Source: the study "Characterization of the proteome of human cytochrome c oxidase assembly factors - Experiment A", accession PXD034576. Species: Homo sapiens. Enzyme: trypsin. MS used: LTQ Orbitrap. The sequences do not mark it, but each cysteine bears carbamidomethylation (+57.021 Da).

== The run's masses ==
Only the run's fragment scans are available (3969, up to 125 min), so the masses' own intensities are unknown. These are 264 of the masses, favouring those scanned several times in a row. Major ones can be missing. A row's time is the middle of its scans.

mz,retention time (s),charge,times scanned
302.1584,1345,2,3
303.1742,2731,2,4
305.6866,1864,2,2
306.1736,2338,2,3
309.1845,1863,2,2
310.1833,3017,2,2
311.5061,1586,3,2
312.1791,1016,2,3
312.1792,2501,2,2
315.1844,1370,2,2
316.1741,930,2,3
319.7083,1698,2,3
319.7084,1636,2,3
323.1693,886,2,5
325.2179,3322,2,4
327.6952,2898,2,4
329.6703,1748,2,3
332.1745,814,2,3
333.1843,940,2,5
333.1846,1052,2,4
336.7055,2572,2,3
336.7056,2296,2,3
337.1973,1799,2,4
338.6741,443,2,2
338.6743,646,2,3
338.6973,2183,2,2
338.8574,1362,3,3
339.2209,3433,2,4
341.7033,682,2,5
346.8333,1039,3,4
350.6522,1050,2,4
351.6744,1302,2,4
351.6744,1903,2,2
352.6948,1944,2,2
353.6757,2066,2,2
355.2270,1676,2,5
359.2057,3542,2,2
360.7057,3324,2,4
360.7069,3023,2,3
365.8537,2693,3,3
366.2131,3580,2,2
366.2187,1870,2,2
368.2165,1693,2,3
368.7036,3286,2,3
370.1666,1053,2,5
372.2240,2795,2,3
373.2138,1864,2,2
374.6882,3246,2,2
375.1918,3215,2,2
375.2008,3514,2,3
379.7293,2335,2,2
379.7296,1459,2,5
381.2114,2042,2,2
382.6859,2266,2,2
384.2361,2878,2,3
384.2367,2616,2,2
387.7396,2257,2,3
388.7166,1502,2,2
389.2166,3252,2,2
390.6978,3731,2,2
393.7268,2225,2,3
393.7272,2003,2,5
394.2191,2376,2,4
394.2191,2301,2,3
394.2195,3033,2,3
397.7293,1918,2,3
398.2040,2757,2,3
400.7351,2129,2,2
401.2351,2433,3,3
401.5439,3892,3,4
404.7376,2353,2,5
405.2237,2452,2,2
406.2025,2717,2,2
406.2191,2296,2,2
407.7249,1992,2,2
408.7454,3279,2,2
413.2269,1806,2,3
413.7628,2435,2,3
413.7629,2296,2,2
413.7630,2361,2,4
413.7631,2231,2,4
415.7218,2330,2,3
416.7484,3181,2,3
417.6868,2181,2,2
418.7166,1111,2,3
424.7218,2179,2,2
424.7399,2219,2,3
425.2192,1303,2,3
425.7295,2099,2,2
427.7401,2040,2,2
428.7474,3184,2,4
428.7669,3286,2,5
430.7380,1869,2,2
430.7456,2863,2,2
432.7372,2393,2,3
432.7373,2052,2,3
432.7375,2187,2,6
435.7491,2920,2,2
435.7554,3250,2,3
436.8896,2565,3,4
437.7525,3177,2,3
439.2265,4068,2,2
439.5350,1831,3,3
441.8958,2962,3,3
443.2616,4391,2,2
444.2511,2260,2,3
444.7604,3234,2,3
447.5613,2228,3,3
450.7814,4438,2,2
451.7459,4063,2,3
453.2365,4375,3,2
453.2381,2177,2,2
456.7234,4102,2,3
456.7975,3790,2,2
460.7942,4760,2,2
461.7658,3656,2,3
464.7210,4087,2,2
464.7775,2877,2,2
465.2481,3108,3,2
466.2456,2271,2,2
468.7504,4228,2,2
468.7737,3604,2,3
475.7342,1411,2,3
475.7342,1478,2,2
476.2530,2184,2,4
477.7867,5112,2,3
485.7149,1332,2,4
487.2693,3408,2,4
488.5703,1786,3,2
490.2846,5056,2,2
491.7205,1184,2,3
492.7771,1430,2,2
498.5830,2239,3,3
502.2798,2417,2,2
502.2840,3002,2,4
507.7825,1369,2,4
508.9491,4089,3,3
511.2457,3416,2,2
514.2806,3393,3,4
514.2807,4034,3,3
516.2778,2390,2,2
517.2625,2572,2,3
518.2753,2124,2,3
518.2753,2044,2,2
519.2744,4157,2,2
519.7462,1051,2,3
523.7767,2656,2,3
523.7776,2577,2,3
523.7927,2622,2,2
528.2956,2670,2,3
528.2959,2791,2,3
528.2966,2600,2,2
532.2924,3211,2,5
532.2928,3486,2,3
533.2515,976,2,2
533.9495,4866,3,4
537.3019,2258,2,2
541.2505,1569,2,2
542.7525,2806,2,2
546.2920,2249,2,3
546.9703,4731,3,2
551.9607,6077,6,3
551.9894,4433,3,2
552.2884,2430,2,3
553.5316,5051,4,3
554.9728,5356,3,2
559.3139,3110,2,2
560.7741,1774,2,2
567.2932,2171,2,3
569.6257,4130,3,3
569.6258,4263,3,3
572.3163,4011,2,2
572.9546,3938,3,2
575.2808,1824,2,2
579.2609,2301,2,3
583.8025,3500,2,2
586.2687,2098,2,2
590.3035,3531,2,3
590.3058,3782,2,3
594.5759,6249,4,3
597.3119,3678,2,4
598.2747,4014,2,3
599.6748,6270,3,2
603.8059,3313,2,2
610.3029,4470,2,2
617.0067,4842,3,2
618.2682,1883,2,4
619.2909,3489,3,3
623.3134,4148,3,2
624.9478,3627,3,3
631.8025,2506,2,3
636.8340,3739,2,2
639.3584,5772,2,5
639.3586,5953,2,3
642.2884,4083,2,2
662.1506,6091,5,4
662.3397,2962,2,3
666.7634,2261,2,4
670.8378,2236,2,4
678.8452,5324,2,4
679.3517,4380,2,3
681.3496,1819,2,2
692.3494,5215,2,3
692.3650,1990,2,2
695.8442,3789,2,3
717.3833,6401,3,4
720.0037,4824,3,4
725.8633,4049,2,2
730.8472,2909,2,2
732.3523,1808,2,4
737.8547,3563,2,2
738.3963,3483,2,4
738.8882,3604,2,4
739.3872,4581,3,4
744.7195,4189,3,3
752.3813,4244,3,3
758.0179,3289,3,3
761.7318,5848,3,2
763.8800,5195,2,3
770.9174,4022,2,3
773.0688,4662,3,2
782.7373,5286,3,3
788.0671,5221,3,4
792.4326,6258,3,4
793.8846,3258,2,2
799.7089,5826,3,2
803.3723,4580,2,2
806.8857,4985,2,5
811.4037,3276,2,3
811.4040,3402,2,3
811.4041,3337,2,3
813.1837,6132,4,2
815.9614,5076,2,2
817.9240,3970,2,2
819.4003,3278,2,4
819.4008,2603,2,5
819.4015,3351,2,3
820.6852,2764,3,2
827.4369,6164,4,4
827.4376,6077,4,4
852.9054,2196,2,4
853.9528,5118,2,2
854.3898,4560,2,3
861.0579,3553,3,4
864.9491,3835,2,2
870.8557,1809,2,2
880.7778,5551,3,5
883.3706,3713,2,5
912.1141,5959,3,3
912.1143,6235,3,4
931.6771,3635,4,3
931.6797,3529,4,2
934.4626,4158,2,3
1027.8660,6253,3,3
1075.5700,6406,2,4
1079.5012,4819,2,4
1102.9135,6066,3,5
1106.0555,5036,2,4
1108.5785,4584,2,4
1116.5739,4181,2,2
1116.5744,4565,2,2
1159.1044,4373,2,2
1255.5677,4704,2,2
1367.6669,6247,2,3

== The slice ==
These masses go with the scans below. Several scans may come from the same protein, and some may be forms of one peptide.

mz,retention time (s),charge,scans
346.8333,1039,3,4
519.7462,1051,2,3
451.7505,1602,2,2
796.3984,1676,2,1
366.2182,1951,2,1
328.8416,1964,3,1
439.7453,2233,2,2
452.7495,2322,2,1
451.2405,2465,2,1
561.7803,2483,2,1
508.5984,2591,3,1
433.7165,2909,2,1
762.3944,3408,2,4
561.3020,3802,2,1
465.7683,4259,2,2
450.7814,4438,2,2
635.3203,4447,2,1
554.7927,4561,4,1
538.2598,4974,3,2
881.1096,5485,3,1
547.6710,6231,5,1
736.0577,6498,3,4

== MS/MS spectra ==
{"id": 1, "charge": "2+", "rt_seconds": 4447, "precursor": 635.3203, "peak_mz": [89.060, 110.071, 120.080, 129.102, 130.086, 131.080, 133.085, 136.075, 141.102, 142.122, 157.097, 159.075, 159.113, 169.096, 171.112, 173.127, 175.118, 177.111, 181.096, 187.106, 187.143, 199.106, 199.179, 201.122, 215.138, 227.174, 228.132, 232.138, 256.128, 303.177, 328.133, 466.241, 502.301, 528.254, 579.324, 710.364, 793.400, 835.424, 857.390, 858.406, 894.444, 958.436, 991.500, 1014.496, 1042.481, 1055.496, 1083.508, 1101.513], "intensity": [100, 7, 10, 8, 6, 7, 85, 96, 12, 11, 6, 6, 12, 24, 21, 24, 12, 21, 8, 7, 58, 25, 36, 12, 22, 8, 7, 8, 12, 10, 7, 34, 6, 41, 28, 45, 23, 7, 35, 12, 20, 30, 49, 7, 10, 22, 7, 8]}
Suggested sequence: LTPTM[Oxidation]MLYAGR
Conf.: firm, 98%
Explained peaks: 136.075 is Y immonium, 171.112 is internal-TP-28, 175.118 is y1, 181.096 is internal-TP-18, 187.143 is a2, 199.106 is internal-TP, 215.138 is b2, 232.138 is y2, 303.177 is y3, 466.241 is y4, 528.254 is y9^2, 579.324 is y5, 710.364 is y6, 793.400 is y7-64, 857.390 is y7, 894.444 is y8-64, 958.436 is y8, 991.500 is y9-64, 1055.496 is y9

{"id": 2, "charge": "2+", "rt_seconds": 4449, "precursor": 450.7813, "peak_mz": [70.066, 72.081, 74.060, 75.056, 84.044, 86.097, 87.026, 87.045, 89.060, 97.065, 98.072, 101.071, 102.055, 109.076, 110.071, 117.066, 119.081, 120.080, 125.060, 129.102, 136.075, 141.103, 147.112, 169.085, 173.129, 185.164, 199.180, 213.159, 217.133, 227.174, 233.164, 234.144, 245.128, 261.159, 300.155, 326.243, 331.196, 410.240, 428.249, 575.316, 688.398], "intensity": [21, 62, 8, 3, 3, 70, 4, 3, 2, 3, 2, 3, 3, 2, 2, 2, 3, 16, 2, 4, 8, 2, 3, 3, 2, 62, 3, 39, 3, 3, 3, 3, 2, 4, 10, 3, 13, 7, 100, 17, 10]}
Suggested sequence: VLLFPPSK
Conf.: firm, 99%
Explained peaks: 70.066 is P immonium, 72.081 is V immonium, 86.097 is L/I immonium, 120.080 is F immonium, 129.102 is y1-18, 147.112 is y1, 185.164 is a2, 199.180 is internal-LL-28, 213.159 is b2, 217.133 is internal-FP-28, 227.174 is internal-LL, 233.164 is internal-LF-28, 234.144 is y2, 245.128 is internal-FP, 261.159 is internal-LF, 326.243 is b3, 331.196 is y3, 410.240 is y4-18, 428.249 is y4, 575.316 is y5, 688.398 is y6

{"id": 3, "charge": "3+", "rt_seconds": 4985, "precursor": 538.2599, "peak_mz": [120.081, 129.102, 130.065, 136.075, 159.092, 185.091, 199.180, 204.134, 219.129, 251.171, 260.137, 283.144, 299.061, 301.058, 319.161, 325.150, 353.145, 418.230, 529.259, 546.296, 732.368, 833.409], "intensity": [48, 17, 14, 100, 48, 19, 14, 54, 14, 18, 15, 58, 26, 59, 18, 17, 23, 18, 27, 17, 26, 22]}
Suggested sequence: YFPDGTVTWQVDGK
Conf.: good, 90%
Explained peaks: 120.081 is F immonium, 129.102 is y1-18, 136.075 is Y immonium, 159.092 is W immonium, 204.134 is y2, 283.144 is a2, 319.161 is y3, 418.230 is y4, 529.259 is y5-17, 732.368 is y6, 833.409 is y7

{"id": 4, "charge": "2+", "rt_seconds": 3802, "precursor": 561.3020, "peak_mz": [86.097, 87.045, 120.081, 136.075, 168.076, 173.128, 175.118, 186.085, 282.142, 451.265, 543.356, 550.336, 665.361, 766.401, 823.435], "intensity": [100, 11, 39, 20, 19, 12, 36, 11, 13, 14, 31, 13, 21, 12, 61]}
Suggested sequence: QGIGTDVYLR
Conf.: firm, 99%
Explained peaks: 86.097 is L/I immonium, 136.075 is Y immonium, 168.076 is b2-18, 175.118 is y1, 186.085 is b2, 282.142 is b3-17, 451.265 is y3, 550.336 is y4, 665.361 is y5, 766.401 is y6, 823.435 is y7

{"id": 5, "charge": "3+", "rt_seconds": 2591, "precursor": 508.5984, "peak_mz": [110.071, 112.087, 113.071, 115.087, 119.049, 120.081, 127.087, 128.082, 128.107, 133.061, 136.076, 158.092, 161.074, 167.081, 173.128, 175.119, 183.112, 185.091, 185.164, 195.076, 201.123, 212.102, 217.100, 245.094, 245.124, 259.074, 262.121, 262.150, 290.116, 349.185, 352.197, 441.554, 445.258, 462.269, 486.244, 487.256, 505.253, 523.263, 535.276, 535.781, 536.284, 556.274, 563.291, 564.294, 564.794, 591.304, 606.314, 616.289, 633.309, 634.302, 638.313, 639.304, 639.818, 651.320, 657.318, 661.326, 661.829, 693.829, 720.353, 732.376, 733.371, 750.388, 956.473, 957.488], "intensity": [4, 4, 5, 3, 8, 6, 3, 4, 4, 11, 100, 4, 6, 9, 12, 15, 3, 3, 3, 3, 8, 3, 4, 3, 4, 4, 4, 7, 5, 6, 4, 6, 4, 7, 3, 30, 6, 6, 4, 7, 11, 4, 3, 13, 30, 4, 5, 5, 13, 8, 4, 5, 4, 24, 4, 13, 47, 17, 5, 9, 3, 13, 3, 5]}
Suggested sequence: VTQGTTSVVQSFNR
Conf.: good, 90%
Explained peaks: 112.087 is R-17 immonium, 120.081 is F immonium, 158.092 is y1-17, 173.128 is a2, 175.119 is y1, 183.112 is b2-18, 201.123 is b2, 487.256 is b5, 505.253 is y4-18, 523.263 is y4, 633.309 is y5-18, 651.320 is y5, 657.318 is b7-18, 732.376 is y6-18, 733.371 is y6-17, 750.388 is y6

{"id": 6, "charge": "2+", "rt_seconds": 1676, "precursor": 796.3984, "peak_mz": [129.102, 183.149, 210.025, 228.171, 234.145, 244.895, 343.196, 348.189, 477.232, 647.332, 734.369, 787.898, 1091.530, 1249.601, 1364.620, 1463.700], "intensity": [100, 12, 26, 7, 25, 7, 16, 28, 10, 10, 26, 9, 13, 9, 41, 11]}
Suggested sequence: KVDGTTQQSGIENSK
Conf.: firm, 99%
Explained peaks: 129.102 is y1-18, 228.171 is b2, 234.145 is y2, 343.196 is b3, 348.189 is y3, 477.232 is y4, 647.332 is y6, 734.369 is y7, 787.898 is parent-17^2, 1091.530 is y10, 1249.601 is y12, 1364.620 is y13, 1463.700 is y14

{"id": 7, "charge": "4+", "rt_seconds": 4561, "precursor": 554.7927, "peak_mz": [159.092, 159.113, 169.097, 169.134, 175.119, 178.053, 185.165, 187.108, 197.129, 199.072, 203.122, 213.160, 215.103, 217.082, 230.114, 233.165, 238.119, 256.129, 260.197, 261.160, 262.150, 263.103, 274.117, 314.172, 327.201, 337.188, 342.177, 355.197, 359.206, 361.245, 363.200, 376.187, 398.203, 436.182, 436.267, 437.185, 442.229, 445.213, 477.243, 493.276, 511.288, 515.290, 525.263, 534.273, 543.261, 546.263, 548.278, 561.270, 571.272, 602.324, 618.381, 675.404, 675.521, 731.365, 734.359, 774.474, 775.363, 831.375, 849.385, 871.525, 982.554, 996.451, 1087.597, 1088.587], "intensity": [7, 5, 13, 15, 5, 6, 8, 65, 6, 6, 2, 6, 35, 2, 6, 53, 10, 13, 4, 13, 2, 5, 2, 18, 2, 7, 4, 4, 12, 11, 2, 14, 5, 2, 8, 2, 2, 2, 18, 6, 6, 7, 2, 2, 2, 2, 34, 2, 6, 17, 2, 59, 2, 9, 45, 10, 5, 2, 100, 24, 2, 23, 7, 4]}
Suggested sequence: DVVMTQTPASVSEPVGGTVTIK
Conf.: firm, 99%
Explained peaks: 187.108 is a2, 215.103 is b2, 238.119 is internal-PAS-18, 256.129 is internal-PAS, 260.197 is y2, 314.172 is b3, 355.197 is internal-PASV, 361.245 is y3, 398.203 is internal-QTPA, 436.267 is y9^2, 442.229 is internal-PASVS, 445.213 is b4, 511.288 is internal-PVGGTV, 546.263 is b5, 571.272 is internal-PASVSE, 618.381 is y6, 675.404 is y7, 774.474 is y8, 775.363 is b7, 871.525 is y9, 982.554 is y10-18, 1087.597 is y11

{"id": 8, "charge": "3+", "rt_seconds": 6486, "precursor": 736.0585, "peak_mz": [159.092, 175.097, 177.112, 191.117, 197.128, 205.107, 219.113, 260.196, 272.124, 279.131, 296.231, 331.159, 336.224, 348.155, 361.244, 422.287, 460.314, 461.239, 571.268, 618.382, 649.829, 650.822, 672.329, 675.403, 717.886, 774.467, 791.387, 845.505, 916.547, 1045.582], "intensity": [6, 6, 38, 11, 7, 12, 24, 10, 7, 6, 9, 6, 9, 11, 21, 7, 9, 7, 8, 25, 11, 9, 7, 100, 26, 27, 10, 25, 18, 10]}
Suggested sequence: AFELTQTPSSVEAAVGGTVTIK
Conf.: firm, 99%
Explained peaks: 191.117 is a2, 219.113 is b2, 260.196 is y2, 272.124 is internal-PSS, 331.159 is internal-TQT, 348.155 is b3, 361.244 is y3, 460.314 is y4, 461.239 is b4, 571.268 is internal-PSSVEA, 618.382 is y6, 672.329 is b6-18, 675.403 is y7, 774.467 is y8, 791.387 is b7, 845.505 is y9, 916.547 is y10, 1045.582 is y11

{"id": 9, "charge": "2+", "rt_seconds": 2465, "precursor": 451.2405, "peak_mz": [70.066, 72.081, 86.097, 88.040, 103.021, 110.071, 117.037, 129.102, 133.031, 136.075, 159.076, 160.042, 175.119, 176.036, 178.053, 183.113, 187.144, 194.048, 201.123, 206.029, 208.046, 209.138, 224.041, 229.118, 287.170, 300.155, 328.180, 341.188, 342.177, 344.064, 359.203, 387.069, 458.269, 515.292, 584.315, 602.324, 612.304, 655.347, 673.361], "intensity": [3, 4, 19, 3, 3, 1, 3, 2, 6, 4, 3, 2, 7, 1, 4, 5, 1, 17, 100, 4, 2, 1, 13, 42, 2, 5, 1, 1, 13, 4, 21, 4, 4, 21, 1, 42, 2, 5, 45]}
Suggested sequence: DLASGVPSR
Conf.: firm, 99%
Explained peaks: 70.066 is P immonium, 72.081 is V immonium, 86.097 is L/I immonium, 88.040 is a1, 159.076 is internal-AS, 175.119 is y1, 201.123 is a2, 229.118 is b2, 300.155 is b3, 328.180 is y7-18^2, 342.177 is y3-17, 359.203 is y3, 458.269 is y4, 515.292 is y5, 584.315 is y6-18, 602.324 is y6, 655.347 is y7-18, 673.361 is y7

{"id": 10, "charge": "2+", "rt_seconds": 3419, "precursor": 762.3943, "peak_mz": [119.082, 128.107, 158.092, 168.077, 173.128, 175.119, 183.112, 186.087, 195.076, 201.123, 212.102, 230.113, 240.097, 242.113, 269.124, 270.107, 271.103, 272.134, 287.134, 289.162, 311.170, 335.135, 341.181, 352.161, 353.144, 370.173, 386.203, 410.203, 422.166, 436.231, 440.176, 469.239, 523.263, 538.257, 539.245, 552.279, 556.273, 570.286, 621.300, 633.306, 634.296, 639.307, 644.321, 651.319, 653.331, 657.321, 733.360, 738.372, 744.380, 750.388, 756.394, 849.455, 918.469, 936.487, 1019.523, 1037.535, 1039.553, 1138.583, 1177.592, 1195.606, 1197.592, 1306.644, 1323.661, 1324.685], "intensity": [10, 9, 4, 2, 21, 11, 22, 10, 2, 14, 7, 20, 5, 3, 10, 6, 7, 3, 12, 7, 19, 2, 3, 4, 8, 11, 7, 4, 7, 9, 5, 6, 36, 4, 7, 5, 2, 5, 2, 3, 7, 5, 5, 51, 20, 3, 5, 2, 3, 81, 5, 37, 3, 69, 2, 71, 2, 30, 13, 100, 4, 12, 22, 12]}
Same neutral mass as scan 5, at another charge, but 14 min later. Recurring here: scan 5's b2, y1, y4, y5 and y6.
Suggested sequence: VTQGTTSVVQSFNR
Conf.: firm, 99%
Explained peaks: 158.092 is y1-17, 173.128 is a2, 175.119 is y1, 183.112 is b2-18, 186.087 is internal-QG, 201.123 is b2, 212.102 is internal-TQ-18, 230.113 is internal-TQ, 269.124 is internal-TQG-18, 272.134 is y2-17, 287.134 is internal-TQG, 289.162 is y2, 311.170 is b3-18, 386.203 is b4, 436.231 is y3, 469.239 is b5-18, 523.263 is y4, 570.286 is b6-18, 633.306 is y5-18, 634.296 is y5-17, 651.319 is y5, 653.331 is y12-18^2, 657.321 is b7-18, 733.360 is y6-17, 750.388 is y6, 756.394 is b8-18, 849.455 is y7, 918.469 is y8-18, 936.487 is y8, 1019.523 is y9-18, 1037.535 is y9, 1138.583 is y10, 1177.592 is y11-18, 1195.606 is y11, 1306.644 is y12-17, 1323.661 is y12

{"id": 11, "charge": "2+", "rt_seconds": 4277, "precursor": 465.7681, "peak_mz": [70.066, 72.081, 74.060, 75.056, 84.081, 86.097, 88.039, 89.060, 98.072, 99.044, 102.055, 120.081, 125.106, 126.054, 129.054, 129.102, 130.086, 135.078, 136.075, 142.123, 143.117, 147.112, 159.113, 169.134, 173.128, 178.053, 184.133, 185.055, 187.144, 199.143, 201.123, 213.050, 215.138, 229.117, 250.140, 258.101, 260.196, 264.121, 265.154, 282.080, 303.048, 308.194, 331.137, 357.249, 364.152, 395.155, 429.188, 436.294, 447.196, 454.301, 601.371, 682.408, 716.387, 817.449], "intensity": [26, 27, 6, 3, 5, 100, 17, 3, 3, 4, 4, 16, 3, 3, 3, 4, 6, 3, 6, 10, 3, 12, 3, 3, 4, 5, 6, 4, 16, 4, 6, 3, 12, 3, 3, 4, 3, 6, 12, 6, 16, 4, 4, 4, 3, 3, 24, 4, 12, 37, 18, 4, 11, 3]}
Suggested sequence: LTDFPPIK
Conf.: firm, 99%
Explained peaks: 70.066 is P immonium, 74.060 is T immonium, 84.081 is K-17 immonium, 86.097 is L/I immonium, 88.039 is D immonium, 120.081 is F immonium, 129.102 is y1-18, 130.086 is y1-17, 147.112 is y1, 187.144 is a2, 215.138 is b2, 260.196 is y2, 308.194 is internal-PPI, 357.249 is y3, 364.152 is internal-TDF, 454.301 is y4, 601.371 is y5, 817.449 is y7

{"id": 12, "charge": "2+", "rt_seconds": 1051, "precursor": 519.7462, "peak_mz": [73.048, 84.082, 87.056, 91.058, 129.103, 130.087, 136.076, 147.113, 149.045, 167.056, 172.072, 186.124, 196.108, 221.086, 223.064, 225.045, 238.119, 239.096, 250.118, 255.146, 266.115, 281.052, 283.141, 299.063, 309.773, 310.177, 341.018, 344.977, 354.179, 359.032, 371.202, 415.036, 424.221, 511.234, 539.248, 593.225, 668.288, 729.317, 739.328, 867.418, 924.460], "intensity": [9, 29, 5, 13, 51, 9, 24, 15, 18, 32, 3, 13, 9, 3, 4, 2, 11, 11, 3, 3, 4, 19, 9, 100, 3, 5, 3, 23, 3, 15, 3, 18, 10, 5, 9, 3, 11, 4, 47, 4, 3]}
Suggested sequence: NGKAEDNYK
Conf.: firm, 99%
Explained peaks: 84.082 is K-17 immonium, 87.056 is a1, 129.103 is y1-18, 130.087 is y1-17, 136.076 is Y immonium, 147.113 is y1, 172.072 is b2, 283.141 is b3-17, 310.177 is y2, 354.179 is b4-17, 371.202 is b4, 424.221 is y3, 511.234 is parent-17^2, 539.248 is y4, 668.288 is y5, 729.317 is b7, 739.328 is y6, 867.418 is y7

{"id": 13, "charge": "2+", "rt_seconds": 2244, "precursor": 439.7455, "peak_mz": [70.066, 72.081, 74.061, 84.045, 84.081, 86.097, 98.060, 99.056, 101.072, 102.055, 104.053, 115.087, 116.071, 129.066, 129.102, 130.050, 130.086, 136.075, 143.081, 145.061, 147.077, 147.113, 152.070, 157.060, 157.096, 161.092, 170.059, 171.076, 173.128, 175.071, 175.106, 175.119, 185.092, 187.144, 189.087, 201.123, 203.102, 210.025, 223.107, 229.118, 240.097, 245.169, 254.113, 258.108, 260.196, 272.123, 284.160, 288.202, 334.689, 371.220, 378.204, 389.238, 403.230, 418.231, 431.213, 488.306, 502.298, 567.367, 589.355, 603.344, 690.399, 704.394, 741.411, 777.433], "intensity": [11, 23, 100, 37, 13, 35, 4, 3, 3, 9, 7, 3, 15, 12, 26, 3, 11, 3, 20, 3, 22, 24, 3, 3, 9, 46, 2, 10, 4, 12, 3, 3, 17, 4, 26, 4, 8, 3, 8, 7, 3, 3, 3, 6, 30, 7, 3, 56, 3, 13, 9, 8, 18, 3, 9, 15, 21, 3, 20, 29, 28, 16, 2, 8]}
Suggested sequence: unassigned

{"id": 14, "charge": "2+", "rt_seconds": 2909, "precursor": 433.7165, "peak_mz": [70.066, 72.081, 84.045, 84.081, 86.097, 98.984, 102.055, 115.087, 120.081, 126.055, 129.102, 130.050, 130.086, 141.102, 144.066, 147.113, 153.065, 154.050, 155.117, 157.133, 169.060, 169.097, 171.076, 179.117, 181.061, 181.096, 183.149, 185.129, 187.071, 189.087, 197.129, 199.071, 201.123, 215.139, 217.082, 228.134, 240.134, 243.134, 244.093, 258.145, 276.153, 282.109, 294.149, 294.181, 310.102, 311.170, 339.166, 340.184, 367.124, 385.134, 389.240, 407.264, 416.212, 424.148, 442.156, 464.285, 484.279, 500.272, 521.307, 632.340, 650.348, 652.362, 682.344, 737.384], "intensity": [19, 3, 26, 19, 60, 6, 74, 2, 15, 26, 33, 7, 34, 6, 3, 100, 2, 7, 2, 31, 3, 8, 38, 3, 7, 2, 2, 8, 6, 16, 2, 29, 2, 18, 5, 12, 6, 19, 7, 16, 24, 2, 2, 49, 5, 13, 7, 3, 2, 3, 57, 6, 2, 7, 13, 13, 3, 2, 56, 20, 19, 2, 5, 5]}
Suggested sequence: ESEGGLFK
Conf.: firm, 99%
Explained peaks: 84.045 is E-18 immonium, 84.081 is K-17 immonium, 86.097 is L/I immonium, 102.055 is a1, 120.081 is F immonium, 129.102 is y1-18, 130.086 is y1-17, 147.113 is y1, 169.060 is internal-EG-18, 187.071 is internal-EG, 189.087 is a2, 199.071 is b2-18, 217.082 is b2, 228.134 is internal-GGL, 244.093 is internal-EGG, 294.181 is y2, 385.134 is b4-18, 407.264 is y3, 442.156 is b5-18, 464.285 is y4, 521.307 is y5, 632.340 is y6-18, 650.348 is y6, 737.384 is y7

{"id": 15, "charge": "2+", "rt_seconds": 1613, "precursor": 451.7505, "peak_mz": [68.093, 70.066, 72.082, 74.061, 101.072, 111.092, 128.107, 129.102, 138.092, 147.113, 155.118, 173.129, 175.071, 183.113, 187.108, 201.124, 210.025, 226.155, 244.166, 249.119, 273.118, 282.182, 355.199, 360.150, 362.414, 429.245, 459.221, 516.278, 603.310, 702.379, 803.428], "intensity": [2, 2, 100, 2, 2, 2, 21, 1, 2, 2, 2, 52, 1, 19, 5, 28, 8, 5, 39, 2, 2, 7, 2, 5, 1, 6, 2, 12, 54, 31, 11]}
Suggested sequence: SIVSSPQGK
Conf.: firm, 99%
Explained peaks: 70.066 is P immonium, 72.082 is V immonium, 101.072 is Q immonium, 129.102 is y1-18, 147.113 is y1, 173.129 is a2, 175.071 is internal-SS, 183.113 is b2-18, 187.108 is y2-17, 201.124 is b2, 282.182 is b3-18, 429.245 is y4, 516.278 is y5, 603.310 is y6, 702.379 is y7

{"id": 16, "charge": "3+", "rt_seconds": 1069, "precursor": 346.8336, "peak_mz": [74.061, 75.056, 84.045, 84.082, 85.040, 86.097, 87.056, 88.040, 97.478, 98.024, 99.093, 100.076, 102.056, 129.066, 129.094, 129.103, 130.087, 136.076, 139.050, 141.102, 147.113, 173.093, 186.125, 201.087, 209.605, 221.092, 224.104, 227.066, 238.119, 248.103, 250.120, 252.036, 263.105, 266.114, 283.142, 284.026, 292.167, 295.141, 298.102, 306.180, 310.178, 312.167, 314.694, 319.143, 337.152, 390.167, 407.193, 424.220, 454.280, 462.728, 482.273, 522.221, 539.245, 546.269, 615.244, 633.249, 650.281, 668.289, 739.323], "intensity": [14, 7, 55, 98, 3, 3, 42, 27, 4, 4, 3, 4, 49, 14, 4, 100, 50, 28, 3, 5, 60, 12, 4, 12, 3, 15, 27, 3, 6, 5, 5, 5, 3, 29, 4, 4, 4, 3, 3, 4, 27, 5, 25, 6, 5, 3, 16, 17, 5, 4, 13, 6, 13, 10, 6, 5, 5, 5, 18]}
The same neutral mass as scan 12, at another charge and at about the same time. Shared peaks include scan 12's y1, y2, y3, y4, y5 and y6.
Suggested sequence: NGKAEDNYK
Conf.: firm, 99%
Explained peaks: 74.061 is y1^2, 84.045 is E-18 immonium, 84.082 is K-17 immonium, 87.056 is a1, 88.040 is D immonium, 102.056 is E immonium, 129.103 is y1-18, 130.087 is y1-17, 136.076 is Y immonium, 147.113 is y1, 283.142 is b3-17, 292.167 is y2-18, 310.178 is y2, 407.193 is y3-17, 424.220 is y3, 462.728 is y8^2, 522.221 is y4-17, 539.245 is y4, 650.281 is y5-18, 668.289 is y5, 739.323 is y6

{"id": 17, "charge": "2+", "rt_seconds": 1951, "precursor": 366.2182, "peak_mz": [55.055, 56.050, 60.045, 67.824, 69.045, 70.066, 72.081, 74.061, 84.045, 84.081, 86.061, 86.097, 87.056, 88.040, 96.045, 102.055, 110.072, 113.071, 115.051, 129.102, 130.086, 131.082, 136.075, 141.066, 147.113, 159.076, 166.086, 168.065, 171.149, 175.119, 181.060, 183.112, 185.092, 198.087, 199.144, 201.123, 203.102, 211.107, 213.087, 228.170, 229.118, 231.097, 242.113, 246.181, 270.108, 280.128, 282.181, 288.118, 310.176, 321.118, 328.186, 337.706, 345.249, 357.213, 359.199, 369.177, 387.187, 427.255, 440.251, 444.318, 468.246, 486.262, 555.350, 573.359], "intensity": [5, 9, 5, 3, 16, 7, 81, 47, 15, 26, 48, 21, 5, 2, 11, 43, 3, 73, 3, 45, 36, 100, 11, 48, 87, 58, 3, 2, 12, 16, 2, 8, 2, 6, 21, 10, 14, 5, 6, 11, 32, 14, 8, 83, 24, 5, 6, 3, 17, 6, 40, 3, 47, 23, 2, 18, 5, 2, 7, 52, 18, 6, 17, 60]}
Suggested sequence: GTEVVVK
Conf.: firm, 99%
Explained peaks: 72.081 is V immonium, 74.061 is T immonium, 84.045 is E-18 immonium, 84.081 is K-17 immonium, 102.055 is E immonium, 129.102 is y1-18, 130.086 is y1-17, 131.082 is a2, 141.066 is b2-18, 147.113 is y1, 159.076 is b2, 171.149 is internal-VV-28, 199.144 is internal-VV, 201.123 is internal-EV-28, 203.102 is internal-TE-28, 211.107 is internal-EV-18, 213.087 is internal-TE-18, 228.170 is y2-18, 229.118 is internal-EV, 231.097 is internal-TE, 246.181 is y2, 270.108 is b3-18, 288.118 is b3, 310.176 is internal-EVV-18, 328.186 is internal-EVV, 337.706 is y6^2, 345.249 is y3, 357.213 is parent-18^2, 369.177 is b4-18, 387.187 is b4, 427.255 is internal-EVVV, 444.318 is y4, 468.246 is b5-18, 555.350 is y5-18, 573.359 is y5

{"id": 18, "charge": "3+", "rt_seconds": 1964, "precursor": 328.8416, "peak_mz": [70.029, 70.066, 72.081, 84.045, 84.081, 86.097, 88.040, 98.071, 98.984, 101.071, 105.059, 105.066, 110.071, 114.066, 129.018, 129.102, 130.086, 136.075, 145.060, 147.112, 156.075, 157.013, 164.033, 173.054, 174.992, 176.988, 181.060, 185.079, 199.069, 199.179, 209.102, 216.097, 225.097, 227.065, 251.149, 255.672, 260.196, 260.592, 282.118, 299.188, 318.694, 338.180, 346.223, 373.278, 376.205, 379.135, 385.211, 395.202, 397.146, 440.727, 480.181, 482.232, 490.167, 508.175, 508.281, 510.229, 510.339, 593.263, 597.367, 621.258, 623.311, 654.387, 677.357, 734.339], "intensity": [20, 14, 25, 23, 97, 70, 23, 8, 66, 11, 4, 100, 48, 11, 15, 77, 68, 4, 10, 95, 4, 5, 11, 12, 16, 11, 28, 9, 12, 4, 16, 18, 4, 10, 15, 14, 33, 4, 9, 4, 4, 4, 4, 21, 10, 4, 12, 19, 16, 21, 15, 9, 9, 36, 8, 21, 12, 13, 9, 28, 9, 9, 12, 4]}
Suggested sequence: SQDGSHLLK
Conf.: firm, 99%
Explained peaks: 84.045 is Q-17 immonium, 84.081 is K-17 immonium, 86.097 is L/I immonium, 88.040 is D immonium, 101.071 is Q immonium, 110.071 is H immonium, 129.102 is y1-18, 130.086 is y1-17, 147.112 is y1, 199.069 is b2-17, 216.097 is b2, 255.672 is y4^2, 260.196 is y2, 282.118 is internal-GSH, 299.188 is y5^2, 318.694 is y6-18^2, 338.180 is internal-SHL, 373.278 is y3, 376.205 is y7-18^2, 385.211 is y7^2, 395.202 is internal-GSHL, 397.146 is internal-DGSH, 440.727 is y8-17^2, 510.339 is y4, 597.367 is y5, 654.387 is y6

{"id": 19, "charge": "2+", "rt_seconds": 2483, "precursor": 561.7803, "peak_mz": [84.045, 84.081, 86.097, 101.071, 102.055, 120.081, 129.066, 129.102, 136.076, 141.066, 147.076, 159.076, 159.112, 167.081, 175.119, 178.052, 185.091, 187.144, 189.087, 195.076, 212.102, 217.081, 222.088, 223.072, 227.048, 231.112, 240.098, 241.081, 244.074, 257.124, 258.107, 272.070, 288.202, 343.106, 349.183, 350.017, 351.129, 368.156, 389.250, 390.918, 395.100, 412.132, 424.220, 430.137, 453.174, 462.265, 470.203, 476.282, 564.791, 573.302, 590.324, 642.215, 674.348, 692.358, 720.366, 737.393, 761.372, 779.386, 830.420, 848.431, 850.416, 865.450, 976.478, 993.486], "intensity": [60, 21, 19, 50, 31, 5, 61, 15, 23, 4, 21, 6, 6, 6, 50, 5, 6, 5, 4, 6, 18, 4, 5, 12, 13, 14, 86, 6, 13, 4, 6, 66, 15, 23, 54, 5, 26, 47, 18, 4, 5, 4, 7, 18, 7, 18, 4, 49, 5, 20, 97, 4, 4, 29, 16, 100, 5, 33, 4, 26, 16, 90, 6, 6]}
Suggested sequence: EQQFNSTIR
Conf.: firm, 99%
Explained peaks: 84.045 is E-18 immonium, 86.097 is L/I immonium, 101.071 is Q immonium, 102.055 is a1, 120.081 is F immonium, 175.119 is y1, 189.087 is internal-ST, 240.098 is b2-18, 241.081 is b2-17, 257.124 is internal-QQ, 258.107 is b2, 288.202 is y2, 368.156 is b3-18, 389.250 is y3, 424.220 is y7-18^2, 476.282 is y4, 573.302 is y5-17, 590.324 is y5, 720.366 is y6-17, 737.393 is y6, 848.431 is y7-17, 865.450 is y7, 976.478 is y8-17

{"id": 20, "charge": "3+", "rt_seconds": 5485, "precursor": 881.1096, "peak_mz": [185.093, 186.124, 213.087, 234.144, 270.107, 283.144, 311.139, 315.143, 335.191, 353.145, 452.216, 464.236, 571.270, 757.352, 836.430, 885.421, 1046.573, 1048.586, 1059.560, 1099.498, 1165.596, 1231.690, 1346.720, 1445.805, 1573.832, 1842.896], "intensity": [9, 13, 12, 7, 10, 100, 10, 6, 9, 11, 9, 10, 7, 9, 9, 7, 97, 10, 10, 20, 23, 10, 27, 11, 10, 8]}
Suggested sequence: YFPDGTVTWQVDGKPLTTGIETSK isolated at M+1
Conf.: good, 90%
Explained peaks: 185.093 is internal-PD-28, 186.124 is internal-GK, 213.087 is internal-PD, 234.144 is y2, 270.107 is internal-PDG, 283.144 is a2, 311.139 is b2, 315.143 is internal-WQ, 335.191 is y3, 464.236 is y4, 571.270 is internal-PDGTVT, 836.430 is y8, 1046.573 is y10, 1059.560 is y20^2, 1165.596 is y22^2, 1231.690 is y12, 1346.720 is y13, 1445.805 is y14, 1573.832 is y15

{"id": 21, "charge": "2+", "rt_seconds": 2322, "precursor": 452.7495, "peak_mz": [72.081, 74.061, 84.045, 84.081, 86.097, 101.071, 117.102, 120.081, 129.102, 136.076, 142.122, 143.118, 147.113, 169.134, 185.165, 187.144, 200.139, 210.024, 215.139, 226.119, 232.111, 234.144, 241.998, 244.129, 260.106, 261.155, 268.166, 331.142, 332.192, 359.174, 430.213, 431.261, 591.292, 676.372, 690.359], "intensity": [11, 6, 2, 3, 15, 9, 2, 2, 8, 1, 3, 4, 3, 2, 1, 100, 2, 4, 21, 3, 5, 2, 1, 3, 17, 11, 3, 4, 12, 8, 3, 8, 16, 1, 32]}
Suggested sequence: TIVCVANK
Conf.: firm, 99%
Explained peaks: 72.081 is V immonium, 74.061 is a1, 84.081 is K-17 immonium, 86.097 is L/I immonium, 129.102 is y1-18, 147.113 is y1, 187.144 is a2, 215.139 is b2, 232.111 is internal-VC-28, 244.129 is y2-17, 260.106 is internal-VC, 261.155 is y2, 331.142 is internal-CVA, 332.192 is y3, 359.174 is internal-VCV, 430.213 is internal-VCVA, 431.261 is y4, 591.292 is y5, 690.359 is y6

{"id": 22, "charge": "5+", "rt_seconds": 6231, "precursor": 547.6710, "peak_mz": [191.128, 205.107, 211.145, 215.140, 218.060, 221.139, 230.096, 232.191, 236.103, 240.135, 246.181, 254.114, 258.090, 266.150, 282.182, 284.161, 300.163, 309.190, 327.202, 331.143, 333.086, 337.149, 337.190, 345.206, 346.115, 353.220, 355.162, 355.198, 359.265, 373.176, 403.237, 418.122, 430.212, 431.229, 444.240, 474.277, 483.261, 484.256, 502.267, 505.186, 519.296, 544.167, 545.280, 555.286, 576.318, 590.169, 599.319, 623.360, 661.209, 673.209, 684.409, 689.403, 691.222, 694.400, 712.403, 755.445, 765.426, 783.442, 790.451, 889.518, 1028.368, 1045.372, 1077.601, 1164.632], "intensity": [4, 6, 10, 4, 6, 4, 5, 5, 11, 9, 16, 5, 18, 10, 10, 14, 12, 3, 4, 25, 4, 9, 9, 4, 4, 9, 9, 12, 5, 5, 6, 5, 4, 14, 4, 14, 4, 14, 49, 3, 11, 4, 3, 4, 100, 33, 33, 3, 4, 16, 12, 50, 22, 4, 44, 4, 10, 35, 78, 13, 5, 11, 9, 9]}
Suggested sequence: APSVFPLAPCCGDTPSSTVTLGCLVK
Conf.: firm, 99%
Explained peaks: 211.145 is internal-PL, 215.140 is internal-TL, 218.060 is internal-CG, 230.096 is internal-PC-28, 246.181 is y2, 258.090 is internal-PC, 266.150 is internal-PSV-18, 282.182 is internal-PLA, 284.161 is internal-PSV, 327.202 is a4, 331.143 is internal-LGC, 333.086 is internal-CGD, 337.190 is b4-18, 345.206 is y6^2, 355.198 is b4, 359.265 is y3, 418.122 is internal-PCC, 430.212 is internal-GCLV, 431.229 is internal-PSVF, 484.256 is b5-18, 502.267 is b5, 519.296 is y4, 576.318 is y5, 590.169 is internal-PCCGD, 599.319 is b6, 684.409 is a7, 689.403 is y6, 691.222 is internal-PCCGDT, 694.400 is b7-18, 712.403 is b7, 755.445 is a8, 765.426 is b8-18, 783.442 is b8, 790.451 is y7, 889.518 is y8, 1077.601 is y10, 1164.632 is y11

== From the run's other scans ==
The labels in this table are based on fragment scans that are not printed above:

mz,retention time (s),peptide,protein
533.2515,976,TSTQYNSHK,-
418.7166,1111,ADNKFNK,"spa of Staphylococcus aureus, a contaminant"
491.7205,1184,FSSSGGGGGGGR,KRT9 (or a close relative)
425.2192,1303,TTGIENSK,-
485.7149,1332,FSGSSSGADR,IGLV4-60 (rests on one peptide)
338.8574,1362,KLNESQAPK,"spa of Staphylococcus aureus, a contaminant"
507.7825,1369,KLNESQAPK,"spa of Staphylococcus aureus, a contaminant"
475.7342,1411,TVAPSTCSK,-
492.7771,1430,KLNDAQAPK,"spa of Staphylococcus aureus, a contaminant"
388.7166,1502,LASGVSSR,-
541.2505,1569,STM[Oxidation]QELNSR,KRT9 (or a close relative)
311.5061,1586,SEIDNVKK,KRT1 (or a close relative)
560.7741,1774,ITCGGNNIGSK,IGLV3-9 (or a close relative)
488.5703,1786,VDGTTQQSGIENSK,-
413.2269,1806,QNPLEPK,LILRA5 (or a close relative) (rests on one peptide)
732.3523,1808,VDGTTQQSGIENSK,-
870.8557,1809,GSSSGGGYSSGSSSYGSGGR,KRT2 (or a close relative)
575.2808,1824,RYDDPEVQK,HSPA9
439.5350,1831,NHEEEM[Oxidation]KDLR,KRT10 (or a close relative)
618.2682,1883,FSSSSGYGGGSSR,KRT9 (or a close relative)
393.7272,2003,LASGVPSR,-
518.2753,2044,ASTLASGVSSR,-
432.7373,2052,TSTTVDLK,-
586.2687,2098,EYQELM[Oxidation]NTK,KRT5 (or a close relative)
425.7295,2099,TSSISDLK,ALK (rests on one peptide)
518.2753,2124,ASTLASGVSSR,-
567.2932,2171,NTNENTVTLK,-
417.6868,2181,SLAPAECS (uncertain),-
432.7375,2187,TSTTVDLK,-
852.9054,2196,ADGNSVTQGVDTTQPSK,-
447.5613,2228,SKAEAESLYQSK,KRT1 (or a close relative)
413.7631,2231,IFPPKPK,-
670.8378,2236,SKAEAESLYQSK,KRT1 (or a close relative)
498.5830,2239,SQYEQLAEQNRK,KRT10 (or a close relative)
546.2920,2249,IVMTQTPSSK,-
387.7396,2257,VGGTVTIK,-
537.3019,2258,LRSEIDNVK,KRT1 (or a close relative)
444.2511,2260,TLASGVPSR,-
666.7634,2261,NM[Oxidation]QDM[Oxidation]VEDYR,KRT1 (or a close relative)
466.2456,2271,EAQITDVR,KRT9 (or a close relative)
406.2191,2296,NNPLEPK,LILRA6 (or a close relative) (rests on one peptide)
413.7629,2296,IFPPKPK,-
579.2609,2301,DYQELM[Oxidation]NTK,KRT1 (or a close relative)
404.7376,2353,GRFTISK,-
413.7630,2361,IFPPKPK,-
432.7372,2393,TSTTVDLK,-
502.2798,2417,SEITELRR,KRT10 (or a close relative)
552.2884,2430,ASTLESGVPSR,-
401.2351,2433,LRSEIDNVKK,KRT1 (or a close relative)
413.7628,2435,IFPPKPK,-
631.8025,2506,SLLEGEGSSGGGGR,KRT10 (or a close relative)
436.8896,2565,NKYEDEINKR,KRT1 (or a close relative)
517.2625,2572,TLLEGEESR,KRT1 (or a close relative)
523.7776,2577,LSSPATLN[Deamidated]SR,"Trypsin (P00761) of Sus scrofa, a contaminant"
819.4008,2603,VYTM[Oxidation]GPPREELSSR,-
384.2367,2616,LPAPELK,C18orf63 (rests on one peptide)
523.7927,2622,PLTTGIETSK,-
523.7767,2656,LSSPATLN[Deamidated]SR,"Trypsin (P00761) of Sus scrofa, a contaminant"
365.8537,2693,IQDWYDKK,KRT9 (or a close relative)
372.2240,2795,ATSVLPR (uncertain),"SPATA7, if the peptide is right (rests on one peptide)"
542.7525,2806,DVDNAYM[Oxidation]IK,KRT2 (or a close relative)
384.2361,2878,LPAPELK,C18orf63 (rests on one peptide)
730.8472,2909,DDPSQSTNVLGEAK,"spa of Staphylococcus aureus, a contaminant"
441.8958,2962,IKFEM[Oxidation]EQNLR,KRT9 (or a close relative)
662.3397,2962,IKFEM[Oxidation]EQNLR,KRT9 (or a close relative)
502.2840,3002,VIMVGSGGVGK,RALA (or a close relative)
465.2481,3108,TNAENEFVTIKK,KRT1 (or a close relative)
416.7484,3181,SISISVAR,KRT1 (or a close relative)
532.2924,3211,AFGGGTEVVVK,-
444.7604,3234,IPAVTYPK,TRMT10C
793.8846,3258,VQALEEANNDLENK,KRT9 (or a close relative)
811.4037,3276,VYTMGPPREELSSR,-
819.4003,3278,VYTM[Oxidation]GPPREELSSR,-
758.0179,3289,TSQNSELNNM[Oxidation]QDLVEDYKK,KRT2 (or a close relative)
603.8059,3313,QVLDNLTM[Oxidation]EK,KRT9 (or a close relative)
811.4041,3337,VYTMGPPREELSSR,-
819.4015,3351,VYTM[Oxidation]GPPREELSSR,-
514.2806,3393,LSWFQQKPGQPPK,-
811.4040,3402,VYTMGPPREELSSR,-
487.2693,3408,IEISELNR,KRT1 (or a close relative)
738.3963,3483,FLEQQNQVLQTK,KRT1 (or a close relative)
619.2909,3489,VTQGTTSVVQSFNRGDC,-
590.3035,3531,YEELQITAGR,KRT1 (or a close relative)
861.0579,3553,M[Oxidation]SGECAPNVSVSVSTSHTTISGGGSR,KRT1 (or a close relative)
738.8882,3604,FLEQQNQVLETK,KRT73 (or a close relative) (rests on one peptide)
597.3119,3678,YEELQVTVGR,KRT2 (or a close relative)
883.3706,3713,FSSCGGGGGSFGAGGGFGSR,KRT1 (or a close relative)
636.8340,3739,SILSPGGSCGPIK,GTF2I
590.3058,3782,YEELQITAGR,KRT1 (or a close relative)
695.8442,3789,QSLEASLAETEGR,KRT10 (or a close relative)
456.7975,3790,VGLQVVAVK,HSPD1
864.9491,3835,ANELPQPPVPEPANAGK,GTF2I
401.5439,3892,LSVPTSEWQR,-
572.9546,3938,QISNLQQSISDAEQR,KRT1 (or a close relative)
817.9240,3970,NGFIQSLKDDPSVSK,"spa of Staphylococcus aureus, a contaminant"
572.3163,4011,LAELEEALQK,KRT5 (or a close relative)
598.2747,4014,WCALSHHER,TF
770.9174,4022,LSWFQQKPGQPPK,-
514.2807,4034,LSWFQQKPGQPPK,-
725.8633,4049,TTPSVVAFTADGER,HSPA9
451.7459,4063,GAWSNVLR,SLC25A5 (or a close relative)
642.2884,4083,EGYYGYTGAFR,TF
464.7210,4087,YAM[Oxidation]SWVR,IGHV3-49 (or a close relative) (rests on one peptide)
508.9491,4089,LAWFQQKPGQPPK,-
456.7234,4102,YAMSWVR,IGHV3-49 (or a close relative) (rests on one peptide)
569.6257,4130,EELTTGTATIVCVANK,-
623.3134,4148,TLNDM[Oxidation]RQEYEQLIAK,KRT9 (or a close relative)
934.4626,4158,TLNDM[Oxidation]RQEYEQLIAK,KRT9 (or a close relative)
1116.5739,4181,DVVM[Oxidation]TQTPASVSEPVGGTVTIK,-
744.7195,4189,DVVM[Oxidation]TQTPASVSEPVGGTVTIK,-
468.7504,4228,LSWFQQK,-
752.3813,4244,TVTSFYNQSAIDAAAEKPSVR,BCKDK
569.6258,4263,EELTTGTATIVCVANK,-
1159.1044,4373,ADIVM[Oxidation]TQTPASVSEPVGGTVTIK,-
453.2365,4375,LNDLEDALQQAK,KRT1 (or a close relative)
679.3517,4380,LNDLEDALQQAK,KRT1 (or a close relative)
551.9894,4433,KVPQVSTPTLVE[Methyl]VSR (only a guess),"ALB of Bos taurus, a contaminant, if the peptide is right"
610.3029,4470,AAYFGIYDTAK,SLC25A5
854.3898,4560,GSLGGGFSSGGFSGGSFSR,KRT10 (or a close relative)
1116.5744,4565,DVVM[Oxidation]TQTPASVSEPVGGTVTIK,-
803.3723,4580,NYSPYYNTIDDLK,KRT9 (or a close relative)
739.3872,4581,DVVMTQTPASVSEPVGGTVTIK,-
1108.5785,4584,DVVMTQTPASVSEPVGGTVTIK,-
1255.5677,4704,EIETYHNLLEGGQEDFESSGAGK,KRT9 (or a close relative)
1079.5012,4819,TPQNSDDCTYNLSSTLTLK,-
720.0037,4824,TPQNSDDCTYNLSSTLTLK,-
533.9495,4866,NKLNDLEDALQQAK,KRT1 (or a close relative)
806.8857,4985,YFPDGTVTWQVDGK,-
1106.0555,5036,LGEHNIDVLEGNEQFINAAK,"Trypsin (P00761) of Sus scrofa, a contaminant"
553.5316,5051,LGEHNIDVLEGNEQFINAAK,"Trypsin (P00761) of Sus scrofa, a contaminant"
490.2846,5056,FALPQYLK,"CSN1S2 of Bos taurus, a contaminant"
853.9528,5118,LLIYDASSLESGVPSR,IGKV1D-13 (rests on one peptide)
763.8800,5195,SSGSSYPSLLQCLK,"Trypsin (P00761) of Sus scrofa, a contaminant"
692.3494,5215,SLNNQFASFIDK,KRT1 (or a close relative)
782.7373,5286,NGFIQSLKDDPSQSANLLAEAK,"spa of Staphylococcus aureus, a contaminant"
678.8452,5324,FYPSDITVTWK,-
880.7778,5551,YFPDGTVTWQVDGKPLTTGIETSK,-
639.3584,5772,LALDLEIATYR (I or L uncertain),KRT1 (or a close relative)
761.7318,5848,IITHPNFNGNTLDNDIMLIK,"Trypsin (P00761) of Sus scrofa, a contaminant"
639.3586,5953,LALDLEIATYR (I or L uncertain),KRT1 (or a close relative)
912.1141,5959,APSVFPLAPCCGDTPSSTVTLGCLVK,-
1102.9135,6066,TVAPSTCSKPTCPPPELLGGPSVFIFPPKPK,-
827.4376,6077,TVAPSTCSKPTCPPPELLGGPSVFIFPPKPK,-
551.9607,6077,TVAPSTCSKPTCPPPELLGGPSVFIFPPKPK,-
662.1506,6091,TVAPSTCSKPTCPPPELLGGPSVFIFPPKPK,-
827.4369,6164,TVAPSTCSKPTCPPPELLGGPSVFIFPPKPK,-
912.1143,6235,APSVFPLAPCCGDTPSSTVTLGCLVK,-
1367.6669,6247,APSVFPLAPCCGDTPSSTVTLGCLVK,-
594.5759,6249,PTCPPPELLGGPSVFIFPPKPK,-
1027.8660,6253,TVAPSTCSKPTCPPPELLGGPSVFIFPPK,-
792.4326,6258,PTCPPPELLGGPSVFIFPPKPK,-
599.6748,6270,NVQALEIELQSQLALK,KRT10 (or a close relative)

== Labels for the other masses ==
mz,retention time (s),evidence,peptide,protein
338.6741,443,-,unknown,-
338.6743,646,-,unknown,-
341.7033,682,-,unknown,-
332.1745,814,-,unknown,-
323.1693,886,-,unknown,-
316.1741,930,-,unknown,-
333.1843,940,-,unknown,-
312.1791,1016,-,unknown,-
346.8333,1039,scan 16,NGKAEDNYK,-
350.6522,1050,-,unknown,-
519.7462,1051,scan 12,NGKAEDNYK,-
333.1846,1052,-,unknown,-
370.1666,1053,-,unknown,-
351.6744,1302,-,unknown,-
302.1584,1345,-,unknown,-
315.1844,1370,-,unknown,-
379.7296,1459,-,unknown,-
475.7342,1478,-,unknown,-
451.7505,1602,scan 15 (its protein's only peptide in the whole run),SIVSSPQGK,PKD2L1 (rests on one peptide)
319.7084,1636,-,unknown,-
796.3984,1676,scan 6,KVDGTTQQSGIENSK,-
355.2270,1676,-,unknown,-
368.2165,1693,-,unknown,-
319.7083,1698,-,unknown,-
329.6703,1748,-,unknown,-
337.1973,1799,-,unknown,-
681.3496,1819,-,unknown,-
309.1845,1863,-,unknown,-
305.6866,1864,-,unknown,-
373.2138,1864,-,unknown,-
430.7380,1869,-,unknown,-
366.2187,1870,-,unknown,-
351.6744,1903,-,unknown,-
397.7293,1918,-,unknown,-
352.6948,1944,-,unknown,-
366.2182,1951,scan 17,GTEVVVK,-
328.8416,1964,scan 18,SQDGSHLLK,BCKDK
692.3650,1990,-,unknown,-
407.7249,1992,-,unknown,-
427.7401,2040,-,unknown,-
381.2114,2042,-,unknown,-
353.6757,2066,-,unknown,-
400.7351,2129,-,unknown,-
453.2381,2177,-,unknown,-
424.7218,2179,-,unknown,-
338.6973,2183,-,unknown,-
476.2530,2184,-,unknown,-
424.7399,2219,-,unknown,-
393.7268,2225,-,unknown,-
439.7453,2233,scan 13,unknown,-
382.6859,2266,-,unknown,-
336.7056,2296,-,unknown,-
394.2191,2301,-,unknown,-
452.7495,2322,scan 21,TIVCVANK,-
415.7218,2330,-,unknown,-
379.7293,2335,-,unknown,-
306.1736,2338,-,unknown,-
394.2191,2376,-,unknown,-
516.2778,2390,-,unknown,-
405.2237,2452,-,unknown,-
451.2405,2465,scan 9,DLASGVPSR,-
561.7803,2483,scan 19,EQQFNSTIR,-
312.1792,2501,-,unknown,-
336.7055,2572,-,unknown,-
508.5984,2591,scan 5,VTQGTTSVVQSFNR,-
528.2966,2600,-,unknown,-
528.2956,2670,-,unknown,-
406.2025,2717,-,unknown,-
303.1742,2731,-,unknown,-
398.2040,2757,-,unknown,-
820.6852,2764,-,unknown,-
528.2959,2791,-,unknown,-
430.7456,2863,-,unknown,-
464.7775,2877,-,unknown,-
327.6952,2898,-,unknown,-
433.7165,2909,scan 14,ESEGGLFK,-
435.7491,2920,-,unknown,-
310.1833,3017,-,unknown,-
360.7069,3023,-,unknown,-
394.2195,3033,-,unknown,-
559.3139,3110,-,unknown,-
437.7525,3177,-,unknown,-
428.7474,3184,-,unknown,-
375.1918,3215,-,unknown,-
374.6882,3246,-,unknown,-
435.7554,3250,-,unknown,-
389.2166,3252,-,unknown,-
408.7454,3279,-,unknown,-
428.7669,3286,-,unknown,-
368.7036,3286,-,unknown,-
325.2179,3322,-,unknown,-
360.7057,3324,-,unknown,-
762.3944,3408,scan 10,VTQGTTSVVQSFNR,-
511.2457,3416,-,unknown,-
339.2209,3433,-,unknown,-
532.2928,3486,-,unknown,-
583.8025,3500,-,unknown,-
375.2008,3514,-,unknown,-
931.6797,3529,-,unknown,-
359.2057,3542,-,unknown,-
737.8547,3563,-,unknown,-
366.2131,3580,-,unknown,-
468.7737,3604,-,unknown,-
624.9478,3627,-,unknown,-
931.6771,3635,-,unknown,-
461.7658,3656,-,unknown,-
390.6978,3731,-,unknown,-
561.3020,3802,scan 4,QGIGTDVYLR,BCKDK
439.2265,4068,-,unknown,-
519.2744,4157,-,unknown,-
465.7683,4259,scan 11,LTDFPPIK,BCKDK
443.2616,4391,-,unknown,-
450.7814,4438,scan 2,VLLFPPSK,-
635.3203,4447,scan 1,LTPTM[Oxidation]MLYAGR,BCKDK
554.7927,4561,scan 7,DVVMTQTPASVSEPVGGTVTIK,-
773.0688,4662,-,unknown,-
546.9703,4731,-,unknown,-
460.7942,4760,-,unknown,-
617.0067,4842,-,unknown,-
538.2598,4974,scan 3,YFPDGTVTWQVDGK,-
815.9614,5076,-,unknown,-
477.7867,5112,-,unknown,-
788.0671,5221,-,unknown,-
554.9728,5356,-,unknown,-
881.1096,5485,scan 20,YFPDGTVTWQVDGKPLTTGIETSK isolated at M+1,-
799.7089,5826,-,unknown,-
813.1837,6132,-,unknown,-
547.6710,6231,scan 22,APSVFPLAPCCGDTPSSTVTLGCLVK,-
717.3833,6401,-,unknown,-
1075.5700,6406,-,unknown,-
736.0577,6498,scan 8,AFELTQTPSSVEAAVGGTVTIK,-

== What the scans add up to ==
- Scans 1, 4, 11 and 18: 4 peptides of Branched-chain alpha-ketoacid dehydrogenase kinase (BCKDK, O14874). These scans cover residues 70-89, 136-143 and 390-399 of its 412 residues.